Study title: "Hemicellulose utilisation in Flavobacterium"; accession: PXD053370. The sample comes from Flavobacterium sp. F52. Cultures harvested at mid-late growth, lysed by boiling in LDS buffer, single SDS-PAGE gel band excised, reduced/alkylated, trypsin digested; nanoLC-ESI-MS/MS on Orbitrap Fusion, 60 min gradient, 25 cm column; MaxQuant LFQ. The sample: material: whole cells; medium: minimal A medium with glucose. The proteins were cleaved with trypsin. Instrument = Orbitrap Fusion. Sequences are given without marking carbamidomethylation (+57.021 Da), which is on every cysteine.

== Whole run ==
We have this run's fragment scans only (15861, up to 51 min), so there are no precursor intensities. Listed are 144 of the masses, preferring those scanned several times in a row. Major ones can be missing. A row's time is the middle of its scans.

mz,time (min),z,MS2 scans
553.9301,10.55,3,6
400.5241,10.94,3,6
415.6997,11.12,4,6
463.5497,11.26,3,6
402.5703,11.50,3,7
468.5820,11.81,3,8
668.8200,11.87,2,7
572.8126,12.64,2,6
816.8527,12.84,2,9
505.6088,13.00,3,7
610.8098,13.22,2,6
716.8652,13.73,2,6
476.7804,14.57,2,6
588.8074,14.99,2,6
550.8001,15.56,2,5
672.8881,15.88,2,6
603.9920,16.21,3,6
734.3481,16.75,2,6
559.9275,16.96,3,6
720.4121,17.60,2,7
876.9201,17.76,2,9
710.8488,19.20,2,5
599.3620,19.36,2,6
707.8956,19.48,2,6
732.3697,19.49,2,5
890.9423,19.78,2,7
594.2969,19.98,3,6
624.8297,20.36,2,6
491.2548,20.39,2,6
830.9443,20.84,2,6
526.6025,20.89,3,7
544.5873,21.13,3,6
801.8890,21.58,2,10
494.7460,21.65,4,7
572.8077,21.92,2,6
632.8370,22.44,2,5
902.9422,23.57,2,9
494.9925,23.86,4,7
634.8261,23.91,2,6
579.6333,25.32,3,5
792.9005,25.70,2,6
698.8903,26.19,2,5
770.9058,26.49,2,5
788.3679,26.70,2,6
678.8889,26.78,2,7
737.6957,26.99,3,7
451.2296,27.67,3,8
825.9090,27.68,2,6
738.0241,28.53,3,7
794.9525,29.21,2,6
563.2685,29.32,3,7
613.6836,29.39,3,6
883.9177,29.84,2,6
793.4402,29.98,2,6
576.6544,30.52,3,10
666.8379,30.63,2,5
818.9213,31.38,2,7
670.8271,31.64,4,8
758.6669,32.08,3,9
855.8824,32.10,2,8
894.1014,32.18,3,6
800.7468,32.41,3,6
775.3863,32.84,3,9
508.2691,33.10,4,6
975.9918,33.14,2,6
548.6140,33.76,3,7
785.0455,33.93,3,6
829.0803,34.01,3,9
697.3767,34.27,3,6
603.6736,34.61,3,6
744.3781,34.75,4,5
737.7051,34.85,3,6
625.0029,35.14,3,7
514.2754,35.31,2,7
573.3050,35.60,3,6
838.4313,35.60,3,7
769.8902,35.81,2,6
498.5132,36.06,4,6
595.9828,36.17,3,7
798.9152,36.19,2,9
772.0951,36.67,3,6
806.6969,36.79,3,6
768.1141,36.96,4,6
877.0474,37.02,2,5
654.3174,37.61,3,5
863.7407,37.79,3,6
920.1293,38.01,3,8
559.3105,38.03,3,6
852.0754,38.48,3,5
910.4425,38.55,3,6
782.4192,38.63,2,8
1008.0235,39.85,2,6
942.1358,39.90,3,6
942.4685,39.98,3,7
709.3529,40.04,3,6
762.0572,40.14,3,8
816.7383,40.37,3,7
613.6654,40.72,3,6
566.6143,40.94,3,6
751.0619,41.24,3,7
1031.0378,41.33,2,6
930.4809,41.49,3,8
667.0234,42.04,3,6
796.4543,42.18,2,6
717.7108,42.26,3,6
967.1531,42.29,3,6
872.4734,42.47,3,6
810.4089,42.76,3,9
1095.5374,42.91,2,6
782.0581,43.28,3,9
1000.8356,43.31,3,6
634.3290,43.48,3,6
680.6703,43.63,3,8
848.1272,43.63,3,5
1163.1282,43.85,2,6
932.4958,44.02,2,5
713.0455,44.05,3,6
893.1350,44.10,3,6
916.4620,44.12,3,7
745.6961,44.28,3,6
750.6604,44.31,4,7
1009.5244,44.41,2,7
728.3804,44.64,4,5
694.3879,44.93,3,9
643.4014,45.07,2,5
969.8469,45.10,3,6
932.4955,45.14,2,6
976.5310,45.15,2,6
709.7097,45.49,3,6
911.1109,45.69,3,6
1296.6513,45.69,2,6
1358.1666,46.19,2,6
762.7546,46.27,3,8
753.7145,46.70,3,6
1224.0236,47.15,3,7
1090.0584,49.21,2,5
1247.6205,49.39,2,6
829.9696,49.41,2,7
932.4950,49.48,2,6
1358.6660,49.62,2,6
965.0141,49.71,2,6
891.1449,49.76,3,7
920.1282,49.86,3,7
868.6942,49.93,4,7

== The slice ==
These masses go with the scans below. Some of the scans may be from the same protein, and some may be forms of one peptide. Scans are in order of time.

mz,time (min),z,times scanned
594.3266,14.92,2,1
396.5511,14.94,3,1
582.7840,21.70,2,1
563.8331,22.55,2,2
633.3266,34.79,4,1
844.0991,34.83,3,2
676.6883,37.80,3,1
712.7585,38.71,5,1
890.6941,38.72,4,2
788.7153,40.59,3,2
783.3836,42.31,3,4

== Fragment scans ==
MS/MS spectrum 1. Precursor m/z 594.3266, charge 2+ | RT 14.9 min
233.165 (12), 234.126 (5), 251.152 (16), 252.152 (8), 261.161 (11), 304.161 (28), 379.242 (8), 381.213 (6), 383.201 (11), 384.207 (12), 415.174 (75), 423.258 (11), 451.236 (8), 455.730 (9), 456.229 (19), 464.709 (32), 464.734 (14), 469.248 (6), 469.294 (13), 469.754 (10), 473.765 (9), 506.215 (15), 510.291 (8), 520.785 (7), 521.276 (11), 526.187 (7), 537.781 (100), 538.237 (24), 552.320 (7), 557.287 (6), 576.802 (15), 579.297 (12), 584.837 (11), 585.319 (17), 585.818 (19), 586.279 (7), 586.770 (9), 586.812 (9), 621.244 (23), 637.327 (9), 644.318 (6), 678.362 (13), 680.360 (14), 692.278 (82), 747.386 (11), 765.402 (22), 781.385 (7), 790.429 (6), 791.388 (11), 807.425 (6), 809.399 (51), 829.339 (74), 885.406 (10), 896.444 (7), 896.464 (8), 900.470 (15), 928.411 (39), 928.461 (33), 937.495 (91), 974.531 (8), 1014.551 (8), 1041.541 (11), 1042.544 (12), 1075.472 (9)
Annotated peaks:
- 381.213: y3 +SFK
- 680.360: y6 +EGL
- 809.399: y7 +E
- 937.495: y8 +K
- 469.248: y8^2+
- 537.781: y9^2+ +H
- 251.152: b2 +LH
- 379.242: b3 +K
- 637.327: b5 +EE
- 807.425: b7 +GL
- 1041.541: b9 +SF
- 521.276: b9^2+
- 791.388: y7-H2O
- 585.319: parent-H2O^2+
- 585.818: parent-NH3^2+
- 1042.544: b9 isotope
Candidate: LHKEEGLSFK [90%]
From: Glucosamine-6-phosphate deaminase (NU08_3673, A0A444VV10, Flavobacterium anhuiense)
Likely also present: IFVHADSDER, charge 2, m/z 594.78; its peaks: b2 261.161, y2 304.161, y4 506.215, y5 621.244, y6 692.278, y7 829.339, b8 885.406, y8 928.411, y9 1075.472

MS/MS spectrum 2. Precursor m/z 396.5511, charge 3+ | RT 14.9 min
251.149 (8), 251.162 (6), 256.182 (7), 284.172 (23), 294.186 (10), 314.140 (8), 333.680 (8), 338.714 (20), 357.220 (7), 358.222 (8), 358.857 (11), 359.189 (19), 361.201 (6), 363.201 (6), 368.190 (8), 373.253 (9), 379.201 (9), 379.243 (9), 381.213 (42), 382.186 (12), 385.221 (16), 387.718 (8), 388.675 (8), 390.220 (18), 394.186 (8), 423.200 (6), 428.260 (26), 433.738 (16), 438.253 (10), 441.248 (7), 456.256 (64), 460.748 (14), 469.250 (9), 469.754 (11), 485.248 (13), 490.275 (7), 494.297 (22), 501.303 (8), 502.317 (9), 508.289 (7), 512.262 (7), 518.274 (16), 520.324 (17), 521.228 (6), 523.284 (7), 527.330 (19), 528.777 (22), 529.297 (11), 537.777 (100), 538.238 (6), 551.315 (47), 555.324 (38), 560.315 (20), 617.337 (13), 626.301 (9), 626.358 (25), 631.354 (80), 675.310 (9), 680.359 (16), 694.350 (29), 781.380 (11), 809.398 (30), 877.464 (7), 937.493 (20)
The same neutral mass as scan 1, in a different charge state and at about the same time. Recurring here: that scan's b2, b3, y3, y6, y7, y8, y8^2+ and y9^2+.
Annotated peaks:
- 294.186: y2 +FK
- 381.213: y3 +S
- 494.297: y4 +L
- 551.315: y5 +G
- 680.359: y6 +E
- 809.398: y7 +E
- 937.493: y8 +K
- 469.250: y8^2+
- 537.777: y9^2+ +H
- 358.857: y9^3+
- 251.149: b2 +LH
- 379.243: b3 +K
- 508.289: b4 +E
- 694.350: b6 +EG
- 363.201: y3-H2O
- 528.777: y9-H2O^2+
- 490.275: b4-H2O
- 512.262: b9-H2O^2+
Candidate: LHKEEGLSFK [99%]
From: Glucosamine-6-phosphate deaminase (NU08_3673, A0A444VV10, Flavobacterium anhuiense)
Likely also present: VREAVAYLHK, charge 3, m/z 395.89; its peaks: y2 284.172, b3 385.221, b4 456.256, b5 555.324, y4 560.315, b6 626.358, y5 631.354

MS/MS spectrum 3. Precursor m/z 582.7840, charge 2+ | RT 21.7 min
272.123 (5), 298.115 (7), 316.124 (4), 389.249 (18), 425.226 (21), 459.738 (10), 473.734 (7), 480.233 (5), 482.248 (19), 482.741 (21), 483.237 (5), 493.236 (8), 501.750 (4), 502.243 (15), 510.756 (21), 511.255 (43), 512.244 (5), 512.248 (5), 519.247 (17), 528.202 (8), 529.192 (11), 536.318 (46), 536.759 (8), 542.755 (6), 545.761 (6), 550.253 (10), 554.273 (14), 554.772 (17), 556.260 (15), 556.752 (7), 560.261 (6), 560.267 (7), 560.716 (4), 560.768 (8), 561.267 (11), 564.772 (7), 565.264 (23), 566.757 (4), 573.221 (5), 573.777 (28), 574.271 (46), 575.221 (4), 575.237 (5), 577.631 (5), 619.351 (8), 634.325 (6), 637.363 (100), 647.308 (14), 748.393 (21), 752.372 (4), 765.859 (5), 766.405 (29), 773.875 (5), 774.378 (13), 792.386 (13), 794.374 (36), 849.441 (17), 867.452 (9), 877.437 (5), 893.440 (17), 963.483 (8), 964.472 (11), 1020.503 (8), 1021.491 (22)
Annotated peaks:
- 519.247: y5
- 647.308: y6 +Q
- 794.374: y7 +F
- 893.440: y8 +V
- 272.123: b3 +DGV
- 573.777: parent-H2O^2+
- 574.271: parent-NH3^2+
Candidate: DGVVFQGTDAR [90%]
From: Glucosamine-6-phosphate deaminase (NU08_3673, A0A444VV10, Flavobacterium anhuiense)

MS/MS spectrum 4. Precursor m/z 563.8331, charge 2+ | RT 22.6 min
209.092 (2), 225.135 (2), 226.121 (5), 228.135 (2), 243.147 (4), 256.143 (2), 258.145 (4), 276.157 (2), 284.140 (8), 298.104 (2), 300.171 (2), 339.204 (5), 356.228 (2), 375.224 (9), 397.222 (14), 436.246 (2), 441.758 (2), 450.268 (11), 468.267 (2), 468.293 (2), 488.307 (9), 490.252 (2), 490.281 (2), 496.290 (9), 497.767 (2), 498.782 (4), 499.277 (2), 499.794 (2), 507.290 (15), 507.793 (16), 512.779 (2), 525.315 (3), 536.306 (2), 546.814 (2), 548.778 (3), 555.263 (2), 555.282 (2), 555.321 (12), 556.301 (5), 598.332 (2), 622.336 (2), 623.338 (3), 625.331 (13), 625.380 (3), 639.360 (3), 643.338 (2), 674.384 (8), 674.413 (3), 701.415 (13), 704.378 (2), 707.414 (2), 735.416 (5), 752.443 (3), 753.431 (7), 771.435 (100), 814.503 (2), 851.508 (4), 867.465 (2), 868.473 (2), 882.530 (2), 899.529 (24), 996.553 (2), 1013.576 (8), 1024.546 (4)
Annotated peaks:
- 276.157: y2 +EK
- 375.224: y3 +V
- 488.307: y4 +L
- 674.384: y5 +W
- 771.435: y6 +P
- 899.529: y7 +K
- 450.268: y7^2+
- 1013.576: y8 +N
- 507.290: y8^2+
- 228.135: b2 +IN
- 356.228: b3 +K
- 639.360: b5 +PW
- 752.443: b6 +L
- 851.508: b7 +V
- 258.145: y2-H2O
- 753.431: y6-H2O
- 441.758: y7-NH3^2+
- 996.553: y8-NH3
- 498.782: y8-NH3^2+
- 339.204: b3-NH3
- 622.336: b5-NH3
- 735.416: b6-NH3
- 555.321: parent-NH3^2+
- 243.147: int(NK)
- 256.143: int(PW-CO)
- 284.140: int(PW)
- 300.171: int(WL)
- 397.222: int(PWL)
- 496.290: int(PWLV)
- 525.315: int(KPWL)
- 625.331: int(PWLVE)
- 507.793: y8^2+ isotope
Candidate: INKPWLVEK [99%]
From: Glucosamine-6-phosphate deaminase (NU08_3673, A0A444VV10, Flavobacterium anhuiense)

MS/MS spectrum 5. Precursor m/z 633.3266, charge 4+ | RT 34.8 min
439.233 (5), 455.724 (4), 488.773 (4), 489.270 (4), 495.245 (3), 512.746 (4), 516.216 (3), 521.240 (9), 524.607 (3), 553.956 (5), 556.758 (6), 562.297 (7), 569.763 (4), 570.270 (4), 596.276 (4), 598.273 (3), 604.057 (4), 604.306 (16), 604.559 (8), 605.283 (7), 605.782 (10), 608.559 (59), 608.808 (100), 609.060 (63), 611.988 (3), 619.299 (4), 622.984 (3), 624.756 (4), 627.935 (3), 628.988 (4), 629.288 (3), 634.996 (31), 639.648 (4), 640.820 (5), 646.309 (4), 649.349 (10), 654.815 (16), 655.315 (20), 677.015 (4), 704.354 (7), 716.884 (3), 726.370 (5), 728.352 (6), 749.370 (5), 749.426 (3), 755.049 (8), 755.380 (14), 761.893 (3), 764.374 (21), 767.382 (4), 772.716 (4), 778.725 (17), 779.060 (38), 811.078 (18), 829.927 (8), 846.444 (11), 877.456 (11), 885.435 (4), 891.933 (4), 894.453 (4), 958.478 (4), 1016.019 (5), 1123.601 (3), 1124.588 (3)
Annotated peaks:
- 649.349: y6
- 764.374: y7 +D
- 877.456: y8 +L
- 439.233: y8^2+
- 488.773: y9^2+ +V
- 1123.601: y10 +F
- 562.297: y10^2+
- 829.927: y15^2+
- 894.453: y16^2+ +E
- 958.478: y17^2+ +Q
- 677.015: y18^3+ +L
- 755.049: y20^3+ +SF
- 778.725: y21^3+ +A
- 811.078: y22^3+ +P
- 608.559: y22^4+
- 619.299: b11^2+
- 654.815: b12^2+ +A
- 704.354: b13^2+ +V
- 885.435: y16-H2O^2+
- 646.309: b12-NH3^2+
- 608.808: y22^4+ isotope
- 609.060: y22^4+ 2nd isotope
- 655.315: b12^2+ isotope
- 755.380: y20^3+ isotope
- 779.060: y21^3+ isotope
Candidate: VPASFLQEHNNAVFVLDKEASSK [99%]
From: Glucosamine-6-phosphate deaminase (NU08_3673, A0A444VV10, Flavobacterium anhuiense)

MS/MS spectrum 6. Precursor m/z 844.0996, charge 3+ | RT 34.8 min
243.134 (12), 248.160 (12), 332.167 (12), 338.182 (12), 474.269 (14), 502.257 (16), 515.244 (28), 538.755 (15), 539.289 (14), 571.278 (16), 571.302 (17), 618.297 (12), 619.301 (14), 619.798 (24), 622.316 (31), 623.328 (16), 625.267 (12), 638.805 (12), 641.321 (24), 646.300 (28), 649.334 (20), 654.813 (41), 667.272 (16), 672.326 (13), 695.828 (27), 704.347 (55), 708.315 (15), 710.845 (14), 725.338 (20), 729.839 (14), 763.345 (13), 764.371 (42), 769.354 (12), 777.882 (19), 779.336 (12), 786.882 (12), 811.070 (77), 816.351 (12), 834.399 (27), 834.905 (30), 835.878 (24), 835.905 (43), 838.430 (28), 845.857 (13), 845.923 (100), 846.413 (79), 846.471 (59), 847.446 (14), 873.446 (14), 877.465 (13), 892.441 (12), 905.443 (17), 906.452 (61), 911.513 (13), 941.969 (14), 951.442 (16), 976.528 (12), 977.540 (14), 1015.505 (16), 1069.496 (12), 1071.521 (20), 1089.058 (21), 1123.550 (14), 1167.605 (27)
Same neutral mass as scan 5, in a different charge state and at about the same time. The peaks in common include that scan's b11^2+, b12^2+, b13^2+, y7, y8 and y22^3+.
Annotated peaks:
- 764.371: y7
- 877.465: y8 +L
- 976.528: y9 +V
- 1167.605: y21^2+
- 811.070: y22^3+ +P
- 502.257: b5
- 1123.550: b10
- 619.301: b11^2+ +N
- 654.813: b12^2+ +A
- 704.347: b13^2+ +V
- 777.882: b14^2+ +F
- 646.300: b12-NH3^2+
- 695.828: b13-NH3^2+
- 474.269: a5
- 838.430: parent-NH3^3+
- 977.540: y9 isotope
Candidate: VPASFLQEHNNAVFVLDKEASSK [90%]
From: Glucosamine-6-phosphate deaminase (NU08_3673, A0A444VV10, Flavobacterium anhuiense)

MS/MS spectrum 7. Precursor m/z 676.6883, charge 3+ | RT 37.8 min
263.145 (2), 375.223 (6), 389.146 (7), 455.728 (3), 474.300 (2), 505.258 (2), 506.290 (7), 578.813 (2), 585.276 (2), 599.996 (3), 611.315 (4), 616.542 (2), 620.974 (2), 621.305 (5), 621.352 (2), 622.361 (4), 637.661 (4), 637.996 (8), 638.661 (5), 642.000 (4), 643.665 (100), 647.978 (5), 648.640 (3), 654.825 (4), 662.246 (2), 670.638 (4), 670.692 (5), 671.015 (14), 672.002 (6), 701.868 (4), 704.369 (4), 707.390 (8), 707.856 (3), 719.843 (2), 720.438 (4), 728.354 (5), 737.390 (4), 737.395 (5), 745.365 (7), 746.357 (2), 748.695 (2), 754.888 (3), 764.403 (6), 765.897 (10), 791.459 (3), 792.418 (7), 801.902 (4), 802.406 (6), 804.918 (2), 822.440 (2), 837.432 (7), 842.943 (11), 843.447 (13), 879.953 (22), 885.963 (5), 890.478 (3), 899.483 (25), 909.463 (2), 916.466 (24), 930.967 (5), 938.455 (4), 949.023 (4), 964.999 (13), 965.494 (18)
Relative to scan 6, the neutral mass is about 502.23 Da lighter. Shared peaks include that scan's b12^2+. Moved by the same mass, divided by the ion's charge: scan 6's y8 to 375.223 (y3 here), y9 to 474.300 (y4 here), y22^3+ to 643.665 (y17^3+ here).
Annotated peaks:
- 375.223: y3 +LDK
- 474.300: y4 +V
- 621.352: y5 +F
- 720.438: y6 +V
- 791.459: y7 +A
- 578.813: y10^2+ +HNN
- 837.432: y14^2+
- 916.466: y16^2+ +AS
- 611.315: y16^3+
- 964.999: y17^2+ +P
- 643.665: y17^3+
- 505.258: b9^2+
- 654.825: b12^2+ +NNA
- 754.888: y13-H2O^2+
- 670.692: parent-H2O^3+
- 671.015: parent-NH3^3+
- 965.494: y17^2+ isotope
Candidate: VPASFLQEHNNAVFVLDK [99%]
From: Glucosamine-6-phosphate deaminase (NU08_3673, A0A444VV10, Flavobacterium anhuiense)

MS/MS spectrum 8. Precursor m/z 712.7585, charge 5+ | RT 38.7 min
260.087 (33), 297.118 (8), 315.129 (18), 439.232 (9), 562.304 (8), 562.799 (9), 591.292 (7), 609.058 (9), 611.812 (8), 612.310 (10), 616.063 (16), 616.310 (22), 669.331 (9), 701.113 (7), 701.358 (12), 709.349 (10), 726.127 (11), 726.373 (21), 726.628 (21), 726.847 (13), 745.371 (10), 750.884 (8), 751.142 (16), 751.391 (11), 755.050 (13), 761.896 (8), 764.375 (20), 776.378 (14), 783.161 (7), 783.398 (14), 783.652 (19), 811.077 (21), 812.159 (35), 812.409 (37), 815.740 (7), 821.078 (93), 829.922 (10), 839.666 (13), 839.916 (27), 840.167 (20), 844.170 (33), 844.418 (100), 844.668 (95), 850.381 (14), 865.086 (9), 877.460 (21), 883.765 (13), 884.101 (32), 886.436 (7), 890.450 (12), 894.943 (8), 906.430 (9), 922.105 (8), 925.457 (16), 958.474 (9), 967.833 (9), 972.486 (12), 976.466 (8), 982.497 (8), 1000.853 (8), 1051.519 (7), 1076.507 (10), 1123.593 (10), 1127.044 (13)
Relative to scan 5, this peptide measures about 1029.48 Da heavier. Shared peaks include scan 5's y8, y8^2+, y10, y10^2+, y15^2+, y17^2+, y20^3+ and y22^3+.
Annotated peaks:
- 764.375: y7
- 877.460: y8 +L
- 439.232: y8^2+
- 1123.593: y10 +FV
- 562.304: y10^2+
- 829.922: y15^2+
- 958.474: y17^2+ +QE
- 755.050: y20^3+ +SFL
- 811.077: y22^3+ +PA
- 967.833: y26^3+
- 1000.853: y27^3+ +V
- 709.349: parent-NH3^5+
Candidate: SVEDEVTNRVPASFLQEHNNAVFVLDKEASSK [90%]
From: Glucosamine-6-phosphate deaminase (NU08_3673, A0A444VV10, Flavobacterium anhuiense)

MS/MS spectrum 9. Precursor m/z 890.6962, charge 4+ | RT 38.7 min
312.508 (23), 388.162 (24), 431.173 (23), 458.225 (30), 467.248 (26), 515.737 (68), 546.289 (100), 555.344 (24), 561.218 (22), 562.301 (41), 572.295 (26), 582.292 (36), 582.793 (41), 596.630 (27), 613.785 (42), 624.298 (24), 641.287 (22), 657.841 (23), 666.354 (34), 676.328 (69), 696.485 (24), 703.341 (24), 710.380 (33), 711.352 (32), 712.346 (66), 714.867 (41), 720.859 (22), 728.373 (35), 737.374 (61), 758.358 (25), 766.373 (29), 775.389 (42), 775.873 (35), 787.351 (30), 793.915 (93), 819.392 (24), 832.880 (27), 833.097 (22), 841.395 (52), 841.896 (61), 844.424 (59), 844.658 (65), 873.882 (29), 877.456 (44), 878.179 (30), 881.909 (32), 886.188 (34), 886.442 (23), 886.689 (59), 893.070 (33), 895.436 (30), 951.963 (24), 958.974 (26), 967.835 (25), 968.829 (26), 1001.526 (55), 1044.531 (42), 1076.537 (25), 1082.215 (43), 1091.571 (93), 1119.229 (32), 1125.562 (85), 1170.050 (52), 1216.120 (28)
The same neutral mass as scan 8, in a different charge state and at about the same time. The peaks in common include scan 8's y8, y10^2+ and y26^3+.
Annotated peaks:
- 877.456: y8
- 562.301: y10^2+ +FV
- 596.630: y16^3+
- 1216.120: y22^2+
- 967.835: y26^3+
- 1082.215: y29^3+ +DEV
- 431.173: b4
- 515.737: b9^2+
- 766.373: b14^2+
- 641.287: b6-H2O
- 886.188: parent-H2O^4+
- 886.442: parent-NH3^4+
- 886.689: parent-NH3^4+ isotope
Candidate: SVEDEVTNRVPASFLQEHNNAVFVLDKEASSK [90%]
From: Glucosamine-6-phosphate deaminase (NU08_3673, A0A444VV10, Flavobacterium anhuiense)

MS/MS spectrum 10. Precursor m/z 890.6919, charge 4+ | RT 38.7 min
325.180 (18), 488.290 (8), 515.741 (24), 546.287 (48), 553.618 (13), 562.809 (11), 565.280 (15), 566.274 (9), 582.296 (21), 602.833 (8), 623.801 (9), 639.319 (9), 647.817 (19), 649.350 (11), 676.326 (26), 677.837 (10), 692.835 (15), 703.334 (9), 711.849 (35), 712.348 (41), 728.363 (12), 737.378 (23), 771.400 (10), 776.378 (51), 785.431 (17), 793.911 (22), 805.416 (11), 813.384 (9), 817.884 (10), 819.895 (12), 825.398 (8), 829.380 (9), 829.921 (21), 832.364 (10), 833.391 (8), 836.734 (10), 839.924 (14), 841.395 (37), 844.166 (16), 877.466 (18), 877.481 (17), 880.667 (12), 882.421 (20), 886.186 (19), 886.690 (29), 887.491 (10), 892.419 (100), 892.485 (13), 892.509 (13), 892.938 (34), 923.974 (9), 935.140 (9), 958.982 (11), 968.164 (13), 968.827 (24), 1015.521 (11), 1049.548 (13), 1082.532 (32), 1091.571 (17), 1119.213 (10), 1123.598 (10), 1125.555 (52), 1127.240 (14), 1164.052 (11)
The same neutral mass as scan 8, in a different charge state and at about the same time. Shared peaks include that scan's y8, y10 and y15^2+.
Annotated peaks:
- 649.350: y6
- 325.180: y6^2+
- 877.466: y8 +LD
- 1123.598: y10 +FV
- 829.921: y15^2+
- 553.618: y15^3+
- 639.319: y17^3+ +QE
- 844.166: y30^4+
- 515.741: b9^2+
- 565.280: b10^2+ +V
- 692.835: b13^2+ +PAS
- 602.833: y11-H2O^2+
- 886.186: parent-H2O^4+
Candidate: SVEDEVTNRVPASFLQEHNNAVFVLDKEASSK [90%]
From: Glucosamine-6-phosphate deaminase (NU08_3673, A0A444VV10, Flavobacterium anhuiense)

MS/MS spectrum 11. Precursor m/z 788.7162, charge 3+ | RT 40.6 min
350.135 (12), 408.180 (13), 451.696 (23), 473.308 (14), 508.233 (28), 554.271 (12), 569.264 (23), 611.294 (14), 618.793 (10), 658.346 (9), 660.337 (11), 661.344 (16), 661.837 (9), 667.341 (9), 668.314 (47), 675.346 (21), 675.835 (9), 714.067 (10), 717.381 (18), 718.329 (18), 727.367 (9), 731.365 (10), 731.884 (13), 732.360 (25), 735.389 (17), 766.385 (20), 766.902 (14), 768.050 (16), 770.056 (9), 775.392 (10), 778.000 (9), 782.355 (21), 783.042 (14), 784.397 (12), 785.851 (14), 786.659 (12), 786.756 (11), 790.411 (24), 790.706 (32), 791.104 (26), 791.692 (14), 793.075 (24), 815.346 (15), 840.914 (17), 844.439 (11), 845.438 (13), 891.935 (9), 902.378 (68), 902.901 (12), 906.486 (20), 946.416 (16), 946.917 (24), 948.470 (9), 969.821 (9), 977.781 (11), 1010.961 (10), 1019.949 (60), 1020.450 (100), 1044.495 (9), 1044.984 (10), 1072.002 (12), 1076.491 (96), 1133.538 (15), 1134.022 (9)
Annotated peaks:
- 554.271: y4
- 611.294: y5 +G
- 668.314: y6 +G
- 815.346: y7 +M[Oxidation]
- 408.180: y7^2+
- 902.378: y8 +S
- 451.696: y8^2+
- 508.233: y9^2+ +I
- 785.851: y14^2+
- 902.901: y16^2+ +PH
- 946.416: y17^2+ +S
- 1019.949: y18^2+ +F
- 1076.491: y19^2+ +I
- 473.308: b4
- 618.793: b11^2+
- 675.346: b12^2+ +I
- 731.884: b13^2+ +I
- 775.392: b14^2+ +S
- 1010.961: y18-H2O^2+
- 1044.495: y19-CH4SO^2+
- 766.385: b14-H2O^2+
- 783.042: parent-NH3^3+
- 946.917: y17^2+ isotope
- 1020.450: y18^2+ isotope
Candidate: VLIFSPHPDDDIISM[Oxidation]GGTFMR [99%]
From: Glucosamine-6-phosphate deaminase (NU08_3673, A0A444VV10, Flavobacterium anhuiense)

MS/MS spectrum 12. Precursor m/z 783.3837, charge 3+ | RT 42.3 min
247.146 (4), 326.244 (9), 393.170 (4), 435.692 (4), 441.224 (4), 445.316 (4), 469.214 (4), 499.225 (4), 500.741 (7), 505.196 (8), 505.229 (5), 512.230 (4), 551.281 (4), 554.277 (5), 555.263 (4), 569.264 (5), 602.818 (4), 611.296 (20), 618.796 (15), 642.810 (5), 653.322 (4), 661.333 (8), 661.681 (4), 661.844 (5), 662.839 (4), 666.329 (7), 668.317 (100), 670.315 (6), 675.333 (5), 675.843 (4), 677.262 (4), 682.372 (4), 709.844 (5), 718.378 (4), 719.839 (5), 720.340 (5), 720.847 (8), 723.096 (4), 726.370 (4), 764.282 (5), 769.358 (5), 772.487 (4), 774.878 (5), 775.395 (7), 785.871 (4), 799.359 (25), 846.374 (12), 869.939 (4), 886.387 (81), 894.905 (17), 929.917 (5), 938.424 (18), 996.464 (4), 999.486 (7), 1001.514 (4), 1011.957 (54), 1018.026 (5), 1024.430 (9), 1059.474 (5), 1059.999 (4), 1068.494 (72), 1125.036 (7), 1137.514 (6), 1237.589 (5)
Compared with scan 11, the neutral mass is about 16.00 Da lighter. Recurring here: that scan's b11^2+, b12^2+, b14^2+, y4, y5 and y6. Shifted by that mass, divided by the ion's charge: that scan's y7 to 799.359, y8 to 886.387, y16^2+ to 894.905, y17^2+ to 938.424, y18^2+ to 1011.957.
Annotated peaks:
- 554.277: y4
- 611.296: y5 +G
- 668.317: y6 +G
- 799.359: y7 +M
- 886.387: y8 +S
- 999.486: y9 +I
- 846.374: y15^2+
- 894.905: y16^2+ +P
- 938.424: y17^2+ +S
- 1011.957: y18^2+ +F
- 1068.494: y19^2+ +I
- 1125.036: y20^2+ +L
- 326.244: b3 +VLI
- 618.796: b11^2+
- 675.333: b12^2+ +I
- 775.395: b14^2+ +IS
- 929.917: y17-NH3^2+
- 1059.474: y19-H2O^2+
- 1059.999: y19-NH3^2+
- 666.329: b12-H2O^2+
Candidate: VLIFSPHPDDDIISMGGTFMR [99%]
From: Glucosamine-6-phosphate deaminase (NU08_3673, A0A444VV10, Flavobacterium anhuiense)

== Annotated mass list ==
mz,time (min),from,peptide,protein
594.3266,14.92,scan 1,LHKEEGLSFK,Glucosamine-6-phosphate deaminase (A0A444VV10)
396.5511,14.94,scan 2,LHKEEGLSFK,Glucosamine-6-phosphate deaminase (A0A444VV10)
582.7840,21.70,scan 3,DGVVFQGTDAR,Glucosamine-6-phosphate deaminase (A0A444VV10)
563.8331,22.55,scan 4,INKPWLVEK,Glucosamine-6-phosphate deaminase (A0A444VV10)
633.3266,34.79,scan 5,VPASFLQEHNNAVFVLDKEASSK,Glucosamine-6-phosphate deaminase (A0A444VV10)
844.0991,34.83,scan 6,VPASFLQEHNNAVFVLDKEASSK,Glucosamine-6-phosphate deaminase (A0A444VV10)
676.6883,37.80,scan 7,VPASFLQEHNNAVFVLDK,Glucosamine-6-phosphate deaminase (A0A444VV10)
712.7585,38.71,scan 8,SVEDEVTNRVPASFLQEHNNAVFVLDKEASSK,Glucosamine-6-phosphate deaminase (A0A444VV10)
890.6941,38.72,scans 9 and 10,SVEDEVTNRVPASFLQEHNNAVFVLDKEASSK,Glucosamine-6-phosphate deaminase (A0A444VV10)
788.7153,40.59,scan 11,VLIFSPHPDDDIISM[Oxidation]GGTFMR,Glucosamine-6-phosphate deaminase (A0A444VV10)
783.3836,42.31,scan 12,VLIFSPHPDDDIISMGGTFMR,Glucosamine-6-phosphate deaminase (A0A444VV10)

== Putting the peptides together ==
- Scans 1, 2, 3, 4, 5, 6, 7, 8, 9, 10, 11 and 12: 7 peptides of Glucosamine-6-phosphate deaminase (NU08_3673, A0A444VV10, Flavobacterium anhuiense). These scans cover residues 72-81, 233-264, 268-276, 363-383 and 596-606 of its 642 residues.